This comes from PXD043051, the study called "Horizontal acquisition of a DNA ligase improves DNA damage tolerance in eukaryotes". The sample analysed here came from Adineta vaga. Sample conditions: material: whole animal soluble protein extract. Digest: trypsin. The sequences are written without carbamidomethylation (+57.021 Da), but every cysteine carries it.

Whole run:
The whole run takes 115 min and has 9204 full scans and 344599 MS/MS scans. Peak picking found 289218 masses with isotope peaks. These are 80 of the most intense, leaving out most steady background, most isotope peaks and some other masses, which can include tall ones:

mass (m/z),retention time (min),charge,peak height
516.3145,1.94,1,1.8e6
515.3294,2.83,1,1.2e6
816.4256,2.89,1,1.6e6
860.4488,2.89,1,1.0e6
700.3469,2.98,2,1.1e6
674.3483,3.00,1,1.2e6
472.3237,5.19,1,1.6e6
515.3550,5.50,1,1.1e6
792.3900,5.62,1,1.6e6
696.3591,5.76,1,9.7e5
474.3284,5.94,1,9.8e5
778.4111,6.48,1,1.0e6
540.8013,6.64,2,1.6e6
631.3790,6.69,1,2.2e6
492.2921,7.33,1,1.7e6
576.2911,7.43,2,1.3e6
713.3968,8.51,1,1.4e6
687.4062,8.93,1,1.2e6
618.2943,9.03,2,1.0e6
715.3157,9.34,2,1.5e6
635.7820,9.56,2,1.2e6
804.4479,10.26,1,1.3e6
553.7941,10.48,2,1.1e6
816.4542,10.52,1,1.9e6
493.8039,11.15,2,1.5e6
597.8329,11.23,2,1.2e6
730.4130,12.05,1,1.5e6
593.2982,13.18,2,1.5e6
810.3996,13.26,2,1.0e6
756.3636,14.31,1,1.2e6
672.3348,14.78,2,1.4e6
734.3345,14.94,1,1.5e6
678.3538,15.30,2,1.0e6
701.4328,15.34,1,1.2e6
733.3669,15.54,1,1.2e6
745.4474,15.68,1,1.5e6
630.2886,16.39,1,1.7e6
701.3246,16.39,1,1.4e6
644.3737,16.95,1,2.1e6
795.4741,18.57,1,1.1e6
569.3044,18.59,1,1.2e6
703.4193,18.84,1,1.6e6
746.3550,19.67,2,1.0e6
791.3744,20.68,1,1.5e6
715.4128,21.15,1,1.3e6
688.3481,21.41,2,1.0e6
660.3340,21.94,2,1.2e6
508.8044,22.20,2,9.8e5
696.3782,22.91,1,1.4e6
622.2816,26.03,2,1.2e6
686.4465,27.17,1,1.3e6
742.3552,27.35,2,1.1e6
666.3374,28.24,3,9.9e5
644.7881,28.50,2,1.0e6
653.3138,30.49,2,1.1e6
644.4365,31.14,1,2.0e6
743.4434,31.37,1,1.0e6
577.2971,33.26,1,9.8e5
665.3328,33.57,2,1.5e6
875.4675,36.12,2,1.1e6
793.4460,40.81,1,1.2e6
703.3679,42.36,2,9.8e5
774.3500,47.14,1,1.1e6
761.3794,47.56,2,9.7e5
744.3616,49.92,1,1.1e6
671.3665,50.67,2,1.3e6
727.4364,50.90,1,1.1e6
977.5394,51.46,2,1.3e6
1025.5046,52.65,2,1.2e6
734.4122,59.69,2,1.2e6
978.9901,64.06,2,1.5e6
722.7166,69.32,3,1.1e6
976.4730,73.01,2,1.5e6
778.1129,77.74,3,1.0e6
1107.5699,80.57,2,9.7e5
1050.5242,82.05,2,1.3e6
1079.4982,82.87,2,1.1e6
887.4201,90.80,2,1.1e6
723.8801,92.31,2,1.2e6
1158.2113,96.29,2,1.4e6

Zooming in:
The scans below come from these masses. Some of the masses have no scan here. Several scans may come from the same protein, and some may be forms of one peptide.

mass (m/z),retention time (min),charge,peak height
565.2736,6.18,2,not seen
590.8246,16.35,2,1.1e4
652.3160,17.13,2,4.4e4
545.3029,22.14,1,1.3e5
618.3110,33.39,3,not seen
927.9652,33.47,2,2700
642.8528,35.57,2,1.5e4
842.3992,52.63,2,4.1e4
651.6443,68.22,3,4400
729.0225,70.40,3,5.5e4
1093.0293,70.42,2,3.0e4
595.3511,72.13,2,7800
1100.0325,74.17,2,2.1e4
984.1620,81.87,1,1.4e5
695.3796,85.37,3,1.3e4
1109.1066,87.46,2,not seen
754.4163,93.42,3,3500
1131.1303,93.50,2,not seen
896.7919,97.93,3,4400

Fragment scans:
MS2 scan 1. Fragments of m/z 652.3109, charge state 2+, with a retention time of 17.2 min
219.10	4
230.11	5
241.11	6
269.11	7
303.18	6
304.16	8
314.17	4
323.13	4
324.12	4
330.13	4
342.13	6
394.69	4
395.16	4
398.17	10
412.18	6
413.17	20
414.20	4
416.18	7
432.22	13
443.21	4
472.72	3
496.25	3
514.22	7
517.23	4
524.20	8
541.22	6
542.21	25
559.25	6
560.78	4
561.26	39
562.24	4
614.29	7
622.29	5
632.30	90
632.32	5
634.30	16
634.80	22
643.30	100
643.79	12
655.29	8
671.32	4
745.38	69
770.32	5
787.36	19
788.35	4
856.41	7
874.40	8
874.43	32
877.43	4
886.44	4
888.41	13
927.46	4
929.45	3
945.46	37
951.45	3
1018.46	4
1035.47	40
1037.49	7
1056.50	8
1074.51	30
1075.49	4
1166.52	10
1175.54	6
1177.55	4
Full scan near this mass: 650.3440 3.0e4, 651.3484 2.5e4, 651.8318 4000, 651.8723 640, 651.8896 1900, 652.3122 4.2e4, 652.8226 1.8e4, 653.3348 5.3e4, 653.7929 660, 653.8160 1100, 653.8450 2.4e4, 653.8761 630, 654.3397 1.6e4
Peak identities: 304.16 y2 +ER, 432.22 y3 +Q, 561.26 y4 +E, 632.30 y5 +A, 745.38 y6 +I, 874.43 y7 +E, 945.46 y8 +A, 1074.51 y9 +E, 230.11 b2 +QT, 614.29 y5-H2O, 856.41 y7-H2O, 927.46 y8-H2O, 1056.50 y9-H2O, 342.13 b3-NH3, 412.18 b4-H2O, 413.17 b4-NH3, 541.22 b5-H2O, 542.21 b5-NH3, 655.29 b6-NH3, 643.30 parent-H2O++, 314.17 internal-AEI, 443.21 internal-EAEI
Peptide: QTEAEIAEQER, 0.99
Probably co-isolated: HMFTPEEEQR (2+, m/z 652.29): 269.11 b2, 303.18 y2, 416.18 b3, 787.36 y6, 888.41 y7, 1035.47 y8, 1166.52 y9

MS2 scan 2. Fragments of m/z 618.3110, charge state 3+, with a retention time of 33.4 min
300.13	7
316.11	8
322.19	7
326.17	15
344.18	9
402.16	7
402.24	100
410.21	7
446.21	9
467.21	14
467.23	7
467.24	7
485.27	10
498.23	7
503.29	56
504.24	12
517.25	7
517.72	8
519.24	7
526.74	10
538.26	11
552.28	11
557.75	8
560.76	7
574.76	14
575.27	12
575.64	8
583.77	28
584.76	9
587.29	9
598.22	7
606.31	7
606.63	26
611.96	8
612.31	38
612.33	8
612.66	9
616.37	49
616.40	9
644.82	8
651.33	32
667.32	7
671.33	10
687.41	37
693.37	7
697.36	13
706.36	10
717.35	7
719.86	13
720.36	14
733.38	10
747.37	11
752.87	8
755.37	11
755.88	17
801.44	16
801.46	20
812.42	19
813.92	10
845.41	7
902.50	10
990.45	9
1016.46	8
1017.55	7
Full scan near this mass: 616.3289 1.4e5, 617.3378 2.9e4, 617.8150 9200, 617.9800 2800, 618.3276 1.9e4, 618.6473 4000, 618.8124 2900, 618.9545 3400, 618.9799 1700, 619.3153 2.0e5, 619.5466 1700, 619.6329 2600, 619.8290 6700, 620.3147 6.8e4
Peak identities: 402.24 y4, 503.29 y5 +T, 616.37 y6 +I, 687.41 y7 +A, 801.44 y8 +N, 902.50 y9 +T, 651.33 y12++ +HFD, 719.86 y13++ +H, 755.37 y14++ +A, 344.18 b3 +ETI, 552.28 b5 +AH, 526.74 b9++, 583.77 b10++ +N, 485.27 y5-H2O, 326.17 b3-H2O, 671.33 b6-H2O, 467.21 b8-H2O++, 574.76 b10-H2O++, 667.32 b12-NH3++, 717.35 b13-H2O++, 845.41 b16-NH3++, 612.31 parent-H2O+++, 322.19 internal-IAH, 402.16 internal-DTNA, 720.36 y13++ 13C
Peptide: ETIAHHFDTNAITPGTK, 0.99

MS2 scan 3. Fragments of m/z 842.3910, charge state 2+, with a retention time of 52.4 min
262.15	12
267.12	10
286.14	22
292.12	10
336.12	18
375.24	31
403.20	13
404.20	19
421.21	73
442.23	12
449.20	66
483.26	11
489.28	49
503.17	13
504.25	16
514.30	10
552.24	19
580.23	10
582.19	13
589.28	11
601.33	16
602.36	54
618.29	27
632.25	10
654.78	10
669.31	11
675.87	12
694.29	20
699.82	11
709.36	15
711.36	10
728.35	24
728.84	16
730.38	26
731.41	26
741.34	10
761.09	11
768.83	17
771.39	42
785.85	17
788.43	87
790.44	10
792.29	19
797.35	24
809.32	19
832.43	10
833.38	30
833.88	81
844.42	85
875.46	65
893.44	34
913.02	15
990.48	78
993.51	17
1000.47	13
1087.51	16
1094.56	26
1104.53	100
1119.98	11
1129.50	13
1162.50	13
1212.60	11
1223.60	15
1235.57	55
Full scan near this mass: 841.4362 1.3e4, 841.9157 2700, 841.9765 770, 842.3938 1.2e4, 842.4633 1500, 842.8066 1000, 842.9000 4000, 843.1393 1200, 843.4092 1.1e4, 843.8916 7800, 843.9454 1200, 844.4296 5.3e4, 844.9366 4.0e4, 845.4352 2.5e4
Peak identities: 262.15 y2 +SR, 375.24 y3 +L, 489.28 y4 +N, 602.36 y5 +L, 731.41 y6 +E, 788.43 y7 +G, 1235.57 y11, 618.29 y11++, 699.82 y12++ +Y, 785.85 y14++ +DG, 286.14 b3 +LDG, 449.20 b4 +Y, 421.21 a4, 833.38 parent-H2O++, 833.88 parent-NH3++, 336.12 internal-DGY
Peptide: LDGYM[+15.9949]NDAGELNLSR, 0.99

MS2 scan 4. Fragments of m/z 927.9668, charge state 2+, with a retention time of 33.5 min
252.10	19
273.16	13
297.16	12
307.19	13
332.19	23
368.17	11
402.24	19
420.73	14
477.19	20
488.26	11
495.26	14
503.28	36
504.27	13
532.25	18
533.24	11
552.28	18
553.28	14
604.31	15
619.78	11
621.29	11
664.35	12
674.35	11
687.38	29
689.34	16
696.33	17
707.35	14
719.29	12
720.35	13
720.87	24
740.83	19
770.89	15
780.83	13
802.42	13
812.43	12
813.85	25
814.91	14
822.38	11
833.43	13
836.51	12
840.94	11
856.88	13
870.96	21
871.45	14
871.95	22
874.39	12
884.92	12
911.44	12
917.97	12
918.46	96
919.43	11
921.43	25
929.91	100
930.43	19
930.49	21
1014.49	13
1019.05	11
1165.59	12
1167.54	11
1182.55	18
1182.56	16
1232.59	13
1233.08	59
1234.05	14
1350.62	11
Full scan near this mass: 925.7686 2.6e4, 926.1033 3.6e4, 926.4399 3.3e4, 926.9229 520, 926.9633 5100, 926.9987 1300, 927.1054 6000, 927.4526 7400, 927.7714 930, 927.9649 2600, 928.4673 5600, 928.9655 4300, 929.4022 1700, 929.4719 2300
Peak identities: 402.24 y4, 503.28 y5 +T, 802.42 y8 +N[+0.9840]AI, 1165.59 y11 +FDT, 720.35 y13++ +HH, 552.28 b5, 689.34 b6 +H, 619.78 b11++, 918.46 parent-H2O++
Peptide: ETIAHHFDTN[+0.9840]AITPGTK with an M+1 precursor, 0.50

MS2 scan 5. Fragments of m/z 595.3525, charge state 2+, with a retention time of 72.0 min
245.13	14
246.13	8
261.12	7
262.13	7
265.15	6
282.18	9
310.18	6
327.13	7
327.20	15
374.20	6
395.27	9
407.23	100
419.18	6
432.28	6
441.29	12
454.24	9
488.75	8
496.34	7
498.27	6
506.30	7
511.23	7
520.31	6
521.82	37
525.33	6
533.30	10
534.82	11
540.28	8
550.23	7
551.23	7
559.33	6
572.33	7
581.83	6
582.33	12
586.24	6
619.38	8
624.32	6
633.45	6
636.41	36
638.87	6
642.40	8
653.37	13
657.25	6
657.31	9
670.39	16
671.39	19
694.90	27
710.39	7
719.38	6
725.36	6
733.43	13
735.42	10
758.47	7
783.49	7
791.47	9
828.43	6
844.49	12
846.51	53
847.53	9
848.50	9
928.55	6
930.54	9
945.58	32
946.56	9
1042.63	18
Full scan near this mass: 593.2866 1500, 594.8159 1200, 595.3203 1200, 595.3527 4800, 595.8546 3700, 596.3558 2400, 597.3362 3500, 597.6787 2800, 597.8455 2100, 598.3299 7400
Peak identities: 310.18 y2 +YK, 407.23 y3 +P, 520.31 y4 +L, 619.38 y5 +V, 733.43 y6 +N, 846.51 y7 +L, 945.58 y8 +V, 1042.63 y9 +P, 521.82 y9++, 245.13 b2 +FP, 670.39 b6, 783.49 b7 +L, 928.55 y8-NH3, 653.37 b6-NH3, 642.40 a6, 327.20 internal-VLN, 636.41 internal-PVLNVL
Peptide: FPVLNVLPYK, 0.65; alternatively FPVLNVIPYK, 0.35

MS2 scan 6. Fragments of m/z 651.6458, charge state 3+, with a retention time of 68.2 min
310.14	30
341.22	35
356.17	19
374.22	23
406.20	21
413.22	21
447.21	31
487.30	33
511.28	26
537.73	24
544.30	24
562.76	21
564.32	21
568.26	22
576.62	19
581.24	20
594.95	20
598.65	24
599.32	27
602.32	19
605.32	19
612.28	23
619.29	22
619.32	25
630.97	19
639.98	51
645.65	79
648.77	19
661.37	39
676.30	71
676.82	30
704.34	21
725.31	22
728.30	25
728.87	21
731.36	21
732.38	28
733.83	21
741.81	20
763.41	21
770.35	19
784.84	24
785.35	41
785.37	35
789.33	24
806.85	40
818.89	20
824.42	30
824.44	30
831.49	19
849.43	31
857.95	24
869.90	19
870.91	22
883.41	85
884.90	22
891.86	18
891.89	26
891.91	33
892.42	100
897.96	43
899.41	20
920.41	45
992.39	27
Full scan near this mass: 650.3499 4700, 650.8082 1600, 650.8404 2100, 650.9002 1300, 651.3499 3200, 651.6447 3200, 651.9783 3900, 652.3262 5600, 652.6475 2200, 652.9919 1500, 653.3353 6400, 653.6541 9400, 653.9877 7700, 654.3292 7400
Peak identities: nothing assigned
Peptide: no peptide assigned

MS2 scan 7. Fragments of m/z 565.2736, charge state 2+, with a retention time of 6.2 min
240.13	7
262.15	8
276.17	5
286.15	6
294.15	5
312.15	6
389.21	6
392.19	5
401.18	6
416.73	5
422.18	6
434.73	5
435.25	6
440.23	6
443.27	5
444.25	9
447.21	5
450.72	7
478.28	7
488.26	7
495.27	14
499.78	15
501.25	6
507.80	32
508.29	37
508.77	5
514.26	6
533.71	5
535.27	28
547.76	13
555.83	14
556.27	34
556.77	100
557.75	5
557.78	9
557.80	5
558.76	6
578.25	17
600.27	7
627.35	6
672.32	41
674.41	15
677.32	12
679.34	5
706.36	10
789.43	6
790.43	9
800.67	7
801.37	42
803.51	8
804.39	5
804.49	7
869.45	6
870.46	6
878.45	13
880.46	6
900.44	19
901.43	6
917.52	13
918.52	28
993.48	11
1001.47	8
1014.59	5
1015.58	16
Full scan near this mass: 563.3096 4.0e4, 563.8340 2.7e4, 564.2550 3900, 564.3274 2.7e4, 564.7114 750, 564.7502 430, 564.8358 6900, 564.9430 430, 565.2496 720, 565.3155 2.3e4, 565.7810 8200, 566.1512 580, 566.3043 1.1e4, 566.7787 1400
Peak identities: 262.15 y2 +SR, 422.18 y3 +C, 535.27 y4 +L, 672.32 y5 +H, 801.37 y6 +E, 401.18 y6++, 900.44 y7 +V, 450.72 y7++, 1001.47 y8 +T, 501.25 y8++, 312.15 b3-NH3, 578.25 b5-NH3, 556.27 parent-H2O++, 556.77 parent-NH3++
Peptide: QTVEHLCSR, 0.99

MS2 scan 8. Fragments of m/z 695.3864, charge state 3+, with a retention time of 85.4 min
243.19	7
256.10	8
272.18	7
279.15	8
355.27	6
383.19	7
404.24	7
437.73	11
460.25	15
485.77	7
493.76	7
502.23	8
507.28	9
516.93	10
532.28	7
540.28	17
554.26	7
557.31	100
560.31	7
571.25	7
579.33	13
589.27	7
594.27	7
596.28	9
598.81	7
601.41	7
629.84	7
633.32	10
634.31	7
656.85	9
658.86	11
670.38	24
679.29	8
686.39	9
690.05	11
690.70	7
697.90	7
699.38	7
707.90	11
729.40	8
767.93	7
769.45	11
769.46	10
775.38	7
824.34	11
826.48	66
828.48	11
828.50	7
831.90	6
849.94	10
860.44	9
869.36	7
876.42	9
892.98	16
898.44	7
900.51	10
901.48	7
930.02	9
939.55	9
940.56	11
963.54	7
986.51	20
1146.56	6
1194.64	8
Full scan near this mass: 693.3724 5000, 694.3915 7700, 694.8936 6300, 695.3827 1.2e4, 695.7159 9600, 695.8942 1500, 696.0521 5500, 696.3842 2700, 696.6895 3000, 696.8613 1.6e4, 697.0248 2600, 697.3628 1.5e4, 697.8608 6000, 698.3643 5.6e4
Peak identities: 460.25 y4, 557.31 y5 +P, 279.15 y5++, 670.38 y6 +L, 769.45 y7 +V, 826.48 y8 +G, 939.55 y9 +L, 963.54 y17++, 629.84 b11++, 707.90 b13++ +GV, 540.28 y5-NH3, 699.38 b13-NH3++, 383.19 internal-PPTS
Peptide: GTPFKPFEQLLGVLPPTSR, 0.90

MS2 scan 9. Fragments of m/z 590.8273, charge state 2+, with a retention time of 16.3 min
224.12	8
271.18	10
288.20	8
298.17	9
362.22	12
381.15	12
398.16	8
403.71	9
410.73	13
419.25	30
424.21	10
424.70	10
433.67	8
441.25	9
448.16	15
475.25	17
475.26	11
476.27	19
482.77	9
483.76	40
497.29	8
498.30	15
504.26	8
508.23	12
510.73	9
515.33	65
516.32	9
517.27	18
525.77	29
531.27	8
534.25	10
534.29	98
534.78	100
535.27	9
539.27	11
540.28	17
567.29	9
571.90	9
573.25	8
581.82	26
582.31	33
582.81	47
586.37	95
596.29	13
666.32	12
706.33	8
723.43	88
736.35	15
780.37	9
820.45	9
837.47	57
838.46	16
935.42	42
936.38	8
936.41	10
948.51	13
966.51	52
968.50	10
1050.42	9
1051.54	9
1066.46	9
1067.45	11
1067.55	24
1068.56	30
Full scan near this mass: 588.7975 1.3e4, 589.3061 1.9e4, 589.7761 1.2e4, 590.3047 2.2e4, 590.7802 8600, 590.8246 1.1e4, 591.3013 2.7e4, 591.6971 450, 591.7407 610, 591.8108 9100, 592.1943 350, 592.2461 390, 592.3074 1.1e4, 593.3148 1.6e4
Peak identities: 288.20 y2 +LR, 515.33 y4 +NL, 586.37 y5 +A, 723.43 y6 +H, 362.22 y6++, 837.47 y7 +N, 419.25 y7++, 966.51 y8 +E, 483.76 y8++, 1067.55 y9 +T, 534.29 y9++, 666.32 b6, 780.37 b7 +N, 271.18 y2-NH3, 498.30 y4-NH3, 820.45 y7-NH3, 410.73 y7-NH3++, 948.51 y8-H2O, 475.25 y8-NH3++, 525.77 y9-NH3++, 581.82 parent-H2O++, 582.31 parent-NH3++, 534.78 y9++ 13C, 582.81 parent-NH3++ 13C, 1068.56 y9 13C
Peptide: ITENHANLLR, 0.99

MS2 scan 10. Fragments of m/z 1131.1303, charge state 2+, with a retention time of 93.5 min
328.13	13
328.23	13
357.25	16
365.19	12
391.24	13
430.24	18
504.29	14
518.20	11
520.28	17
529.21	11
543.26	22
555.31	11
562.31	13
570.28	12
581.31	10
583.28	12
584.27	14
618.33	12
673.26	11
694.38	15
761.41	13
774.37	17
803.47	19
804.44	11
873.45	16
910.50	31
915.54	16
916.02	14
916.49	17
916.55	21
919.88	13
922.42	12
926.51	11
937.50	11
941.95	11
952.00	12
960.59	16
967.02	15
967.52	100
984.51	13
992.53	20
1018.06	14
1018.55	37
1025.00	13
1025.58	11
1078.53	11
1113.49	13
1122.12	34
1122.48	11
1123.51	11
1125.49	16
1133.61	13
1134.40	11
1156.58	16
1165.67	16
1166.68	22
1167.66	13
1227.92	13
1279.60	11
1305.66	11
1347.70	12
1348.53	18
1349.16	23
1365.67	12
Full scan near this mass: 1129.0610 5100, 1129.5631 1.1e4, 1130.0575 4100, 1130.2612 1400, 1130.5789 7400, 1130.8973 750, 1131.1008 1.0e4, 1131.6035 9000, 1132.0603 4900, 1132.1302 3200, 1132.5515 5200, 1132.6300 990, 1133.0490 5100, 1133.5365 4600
Peak identities: 915.54 y7, 1165.67 y9 +HL, 967.52 y15++, 1018.06 y16++ +T, 328.23 b3 +ILT, 910.50 b8, 1122.12 parent-H2O++, 543.26 internal-EINW, 1166.68 y9 13C
Peptide: ILTPEEINWHLLQLCLLR, 0.90

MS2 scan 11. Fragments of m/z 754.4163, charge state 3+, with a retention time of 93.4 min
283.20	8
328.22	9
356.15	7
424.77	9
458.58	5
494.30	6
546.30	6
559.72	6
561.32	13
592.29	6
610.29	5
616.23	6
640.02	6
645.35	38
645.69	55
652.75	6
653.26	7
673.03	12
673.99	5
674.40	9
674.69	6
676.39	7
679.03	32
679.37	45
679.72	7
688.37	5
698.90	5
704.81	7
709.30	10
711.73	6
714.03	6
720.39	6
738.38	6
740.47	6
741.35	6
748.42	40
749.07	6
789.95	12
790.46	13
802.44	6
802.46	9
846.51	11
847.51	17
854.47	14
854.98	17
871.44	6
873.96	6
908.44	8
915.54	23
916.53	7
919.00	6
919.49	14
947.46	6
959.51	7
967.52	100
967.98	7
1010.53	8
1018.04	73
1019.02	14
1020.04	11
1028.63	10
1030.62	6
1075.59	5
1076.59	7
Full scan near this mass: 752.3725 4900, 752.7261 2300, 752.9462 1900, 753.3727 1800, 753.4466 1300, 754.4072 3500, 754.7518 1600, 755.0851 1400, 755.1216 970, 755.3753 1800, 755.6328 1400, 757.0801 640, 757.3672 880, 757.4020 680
Same neutral mass as scan 10, at another charge and at about the same time. Shared peaks include scan 10's b3, y7, y15++ and y16++.
Peak identities: 561.32 y4, 674.40 y5 +L, 802.46 y6 +Q, 915.54 y7 +L, 1028.63 y8 +L, 676.39 y10++ +WH, 789.95 y12++ +IN, 854.47 y13++ +E, 919.00 y14++ +E, 967.52 y15++ +P, 1018.04 y16++ +T, 679.03 y16+++, 328.22 b3 +ILT, 748.42 parent-H2O+++, 356.15 internal-PEE, 679.37 y16+++ 13C, 854.98 y13++ 13C
Peptide: ILTPEEINWHLLQLCLLR, 0.99

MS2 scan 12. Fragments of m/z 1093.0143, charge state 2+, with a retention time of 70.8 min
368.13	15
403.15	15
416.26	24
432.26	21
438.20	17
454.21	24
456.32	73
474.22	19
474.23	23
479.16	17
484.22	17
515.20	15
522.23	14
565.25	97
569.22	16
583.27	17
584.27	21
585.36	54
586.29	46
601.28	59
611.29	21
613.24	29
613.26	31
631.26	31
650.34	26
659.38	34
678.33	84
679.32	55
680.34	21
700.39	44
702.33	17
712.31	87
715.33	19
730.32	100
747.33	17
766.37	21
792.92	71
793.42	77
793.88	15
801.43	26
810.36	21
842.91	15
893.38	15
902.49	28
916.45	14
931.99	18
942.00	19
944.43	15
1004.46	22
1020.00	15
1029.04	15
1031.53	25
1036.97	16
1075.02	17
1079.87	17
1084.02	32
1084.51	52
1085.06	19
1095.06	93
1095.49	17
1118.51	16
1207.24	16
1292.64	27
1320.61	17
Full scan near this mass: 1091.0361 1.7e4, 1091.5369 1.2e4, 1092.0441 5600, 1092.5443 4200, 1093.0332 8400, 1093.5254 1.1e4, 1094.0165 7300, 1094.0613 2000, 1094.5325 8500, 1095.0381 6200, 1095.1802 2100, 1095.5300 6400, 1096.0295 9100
Peak identities: 456.32 y4, 585.36 y5 +E, 700.39 y6 +D, 801.43 y7 +T, 902.49 y8 +T, 1031.53 y9 +E, 1292.64 y11 +NF, 403.15 b4, 631.26 b6 +VE, 730.32 b7 +V, 893.38 b8 +Y, 613.24 b6-H2O, 712.31 b7-H2O, 1084.02 parent-H2O++, 1084.51 parent-NH3++
Peptide: EDGTVEVYNFETTDEPVLK, 0.99

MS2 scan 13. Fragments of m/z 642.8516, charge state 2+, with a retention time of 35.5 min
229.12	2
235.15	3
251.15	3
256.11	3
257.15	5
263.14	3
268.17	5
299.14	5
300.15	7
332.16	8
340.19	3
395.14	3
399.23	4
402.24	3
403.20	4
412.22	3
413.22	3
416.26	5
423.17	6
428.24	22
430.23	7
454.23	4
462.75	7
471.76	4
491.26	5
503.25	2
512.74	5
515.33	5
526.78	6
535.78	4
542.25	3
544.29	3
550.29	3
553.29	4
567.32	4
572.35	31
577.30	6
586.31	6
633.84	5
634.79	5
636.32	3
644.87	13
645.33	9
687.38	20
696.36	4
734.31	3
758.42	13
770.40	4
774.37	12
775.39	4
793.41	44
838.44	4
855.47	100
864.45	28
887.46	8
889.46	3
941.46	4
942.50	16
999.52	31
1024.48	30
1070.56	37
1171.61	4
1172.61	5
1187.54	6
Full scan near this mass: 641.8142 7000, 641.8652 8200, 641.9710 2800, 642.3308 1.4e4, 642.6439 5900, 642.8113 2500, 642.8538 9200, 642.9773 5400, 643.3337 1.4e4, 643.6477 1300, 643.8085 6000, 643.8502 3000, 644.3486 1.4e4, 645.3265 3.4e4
Peak identities: 416.26 y3 +LQR, 515.33 y4 +V, 572.35 y5 +G, 687.38 y6 +D, 758.42 y7 +A, 855.47 y8 +P, 428.24 y8++, 942.50 y9 +S, 471.76 y9++, 999.52 y10 +G, 1070.56 y11 +A, 535.78 y11++, 1171.61 y12 +T, 586.31 y12++, 430.23 b5, 838.44 y8-NH3, 462.75 y9-H2O++, 491.26 y10-H2O++, 526.78 y11-H2O++, 577.30 y12-H2O++, 268.17 b3-H2O, 412.22 b5-H2O, 402.24 a5, 633.84 parent-H2O++, 553.29 internal-PADGVL, 1172.61 y12 13C
Peptide: ITAGSPADGVLQR, 0.99

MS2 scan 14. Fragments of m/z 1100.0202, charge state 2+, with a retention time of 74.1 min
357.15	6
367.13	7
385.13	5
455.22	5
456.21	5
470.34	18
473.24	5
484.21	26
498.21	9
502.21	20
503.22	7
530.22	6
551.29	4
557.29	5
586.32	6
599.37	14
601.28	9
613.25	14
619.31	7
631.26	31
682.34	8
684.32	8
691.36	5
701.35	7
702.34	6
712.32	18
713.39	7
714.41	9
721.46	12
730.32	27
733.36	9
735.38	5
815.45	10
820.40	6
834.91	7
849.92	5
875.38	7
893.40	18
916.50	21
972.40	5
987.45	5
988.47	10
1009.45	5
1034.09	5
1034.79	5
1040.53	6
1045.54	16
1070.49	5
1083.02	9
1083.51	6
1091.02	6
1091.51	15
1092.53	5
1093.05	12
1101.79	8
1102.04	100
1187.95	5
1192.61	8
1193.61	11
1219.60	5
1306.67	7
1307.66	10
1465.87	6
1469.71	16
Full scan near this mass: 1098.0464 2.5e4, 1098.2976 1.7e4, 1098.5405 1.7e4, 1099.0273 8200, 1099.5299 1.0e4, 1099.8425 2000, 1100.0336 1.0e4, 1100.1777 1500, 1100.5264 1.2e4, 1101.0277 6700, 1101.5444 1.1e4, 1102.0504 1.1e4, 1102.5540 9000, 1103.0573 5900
Peak identities: 470.34 y4, 599.37 y5 +E, 714.41 y6 +D, 815.45 y7 +T, 916.50 y8 +T, 1045.54 y9 +E, 1192.61 y10 +F, 1306.67 y11 +N, 1469.71 y12 +Y, 502.21 b5, 631.26 b6 +E, 730.32 b7 +V, 893.40 b8 +Y, 385.13 b4-H2O, 484.21 b5-H2O, 613.25 b6-H2O, 712.32 b7-H2O, 875.38 b8-H2O, 702.34 a7, 1091.02 parent-H2O++, 1091.51 parent-NH3++, 1193.61 y10 13C
Peptide: EDGTVEVYNFETTDEPVLK[+14.0157], 0.25; alternatively EDGTVEVYNFETTDE[+14.0157]PVLK, 0.20

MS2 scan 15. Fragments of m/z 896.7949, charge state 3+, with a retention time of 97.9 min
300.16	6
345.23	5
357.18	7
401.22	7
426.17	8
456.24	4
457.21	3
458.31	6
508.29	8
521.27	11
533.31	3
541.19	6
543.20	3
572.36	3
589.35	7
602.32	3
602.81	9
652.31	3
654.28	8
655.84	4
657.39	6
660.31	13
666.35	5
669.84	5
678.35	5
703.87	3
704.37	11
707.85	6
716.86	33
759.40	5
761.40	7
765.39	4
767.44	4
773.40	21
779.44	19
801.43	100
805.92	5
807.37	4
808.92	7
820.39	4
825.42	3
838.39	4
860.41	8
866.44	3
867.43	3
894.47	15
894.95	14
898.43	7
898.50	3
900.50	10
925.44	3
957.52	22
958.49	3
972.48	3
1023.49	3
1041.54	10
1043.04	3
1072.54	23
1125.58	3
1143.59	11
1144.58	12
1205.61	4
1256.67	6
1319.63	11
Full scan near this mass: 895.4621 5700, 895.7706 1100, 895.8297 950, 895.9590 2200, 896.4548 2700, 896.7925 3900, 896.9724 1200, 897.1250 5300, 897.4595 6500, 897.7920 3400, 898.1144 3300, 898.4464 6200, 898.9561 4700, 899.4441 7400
Peak identities: 345.23 y3 +VAR, 458.31 y4 +I, 589.35 y5 +M, 704.37 y6 +D, 801.43 y7 +P, 401.22 y7++, 900.50 y8 +V, 957.52 y9 +G, 1072.54 y10 +D, 1143.59 y11 +A, 1256.67 y12 +L, 508.29 b5, 666.35 b7 +SA, 779.44 b8 +I, 894.47 b9 +D, 1041.54 b10 +F, 521.27 b10++, 602.81 b11++ +Y, 1319.63 b12 +D, 660.31 b12++, 716.86 b13++ +I, 773.40 b14++ +L, 808.92 b15++ +A, 866.44 b16++ +D, 894.95 b17++ +G, 1125.58 y11-H2O, 707.85 b13-H2O++, 300.16 internal-AID, 357.18 internal-LADG, 426.17 internal-DFY, 457.21 internal-PDMI, 541.19 internal-DFYD, 1144.58 y11 13C
Peptide: HLSGISAIDFYDILADGVPDMIVAR, 0.99

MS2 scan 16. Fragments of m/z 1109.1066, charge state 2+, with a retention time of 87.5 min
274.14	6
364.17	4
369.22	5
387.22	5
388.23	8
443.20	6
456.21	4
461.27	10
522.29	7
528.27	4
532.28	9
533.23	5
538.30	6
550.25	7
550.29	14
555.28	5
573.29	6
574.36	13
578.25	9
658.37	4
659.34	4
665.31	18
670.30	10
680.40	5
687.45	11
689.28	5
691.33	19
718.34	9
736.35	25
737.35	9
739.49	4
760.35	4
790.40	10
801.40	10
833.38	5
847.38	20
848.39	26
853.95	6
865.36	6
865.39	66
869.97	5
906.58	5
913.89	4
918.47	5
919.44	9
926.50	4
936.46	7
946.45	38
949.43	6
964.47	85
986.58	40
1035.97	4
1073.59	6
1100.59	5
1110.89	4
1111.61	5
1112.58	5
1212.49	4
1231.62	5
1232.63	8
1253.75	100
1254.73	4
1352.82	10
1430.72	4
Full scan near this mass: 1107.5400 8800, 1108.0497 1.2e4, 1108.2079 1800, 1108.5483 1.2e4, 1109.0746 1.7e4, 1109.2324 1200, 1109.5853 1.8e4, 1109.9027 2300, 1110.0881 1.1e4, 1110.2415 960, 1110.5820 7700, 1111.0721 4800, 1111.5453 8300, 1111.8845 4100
Peak identities: 461.27 y4, 574.36 y5 +I, 687.45 y6 +L, 986.58 y9 +PTT, 1253.75 y12 +PGI, 1352.82 y13 +V, 274.14 b3 +SSV, 387.22 b4 +L, 550.29 b5 +Y, 665.31 b6 +D, 736.35 b7 +A, 865.39 b8 +E, 964.47 b9 +V, 1231.62 b12 +PGI, 369.22 b4-H2O, 532.28 b5-H2O, 718.34 b7-H2O, 847.38 b8-H2O, 946.45 b9-H2O, 1100.59 parent-NH3++, 1232.63 b12 13C
Peptide: SSVLYDAEVPGIPTTLILSNK, 0.99

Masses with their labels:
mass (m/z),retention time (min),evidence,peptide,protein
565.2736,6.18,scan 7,QTVEHLCSR,Transmembrane protein 33 (A0A814ZLN6)
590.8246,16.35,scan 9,ITENHANLLR,Transmembrane protein 33 (A0A814ZLN6)
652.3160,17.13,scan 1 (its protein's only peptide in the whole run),QTEAEIAEQER,Archease domain-containing protein (A0A815TEH4) (rests on one peptide)
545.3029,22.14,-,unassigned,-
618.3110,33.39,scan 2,ETIAHHFDTNAITPGTK,a variant or close relative of Uncharacterized protein (A0A818HKH2)
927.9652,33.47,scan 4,ETIAHHFDTN[+0.9840]AITPGTK with an M+1 precursor (uncertain),"a variant or close relative of Uncharacterized protein (A0A818HKH2), if the peptide is right"
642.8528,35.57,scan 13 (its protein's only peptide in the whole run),ITAGSPADGVLQR,PDZ domain-containing protein (A0A818ZXI7) (rests on one peptide)
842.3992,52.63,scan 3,LDGYM[+15.9949]NDAGELNLSR,a variant or close relative of Uncharacterized protein (A0A818HKH2)
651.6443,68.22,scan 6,unassigned,-
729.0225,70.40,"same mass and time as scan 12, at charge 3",EDGTVEVYNFETTDEPVLK,Bardet-Biedl syndrome 7 protein (A0A815K7N9)
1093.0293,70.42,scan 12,EDGTVEVYNFETTDEPVLK,Bardet-Biedl syndrome 7 protein (A0A815K7N9)
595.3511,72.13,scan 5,FPVLNVLPYK (I or L uncertain),Uncharacterized protein (A0A818HKH2)
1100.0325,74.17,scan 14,EDGTVEVYNFETTDEPVLK[+14.0157] (only a guess),"Bardet-Biedl syndrome 7 protein (A0A815K7N9), if the peptide is right"
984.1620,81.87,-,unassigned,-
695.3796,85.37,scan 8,GTPFKPFEQLLGVLPPTSR,Uncharacterized protein (A0A818HKH2)
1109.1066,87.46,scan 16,SSVLYDAEVPGIPTTLILSNK,Bardet-Biedl syndrome 7 protein (A0A815K7N9)
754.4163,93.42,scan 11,ILTPEEINWHLLQLCLLR,Uncharacterized protein (A0A818HKH2)
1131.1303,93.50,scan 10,ILTPEEINWHLLQLCLLR,Uncharacterized protein (A0A818HKH2)
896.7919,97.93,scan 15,HLSGISAIDFYDILADGVPDMIVAR,Bardet-Biedl syndrome 7 protein (A0A815K7N9)

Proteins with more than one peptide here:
- Scans 2, 3, 5, 8, 10 and 11: 5 peptides of Uncharacterized protein (OXD698_LOCUS1795, A0A818HKH2, Adineta steineri) or of its close relatives. Scan 4 may belong here too.
- Scans 7 and 9: 2 peptides of Transmembrane protein 33 (EDS130_LOCUS27167, A0A814ZLN6, Adineta ricciae). These scans cover residues 178-187 and 242-250 of its 276 residues.
- Scans 12, 15 and 16: 3 peptides of Bardet-Biedl syndrome 7 protein (EDS130_LOCUS25899, A0A815K7N9, Adineta ricciae). These scans cover residues 179-199 and 238-281 of its 719 residues. Scan 14 may belong here too.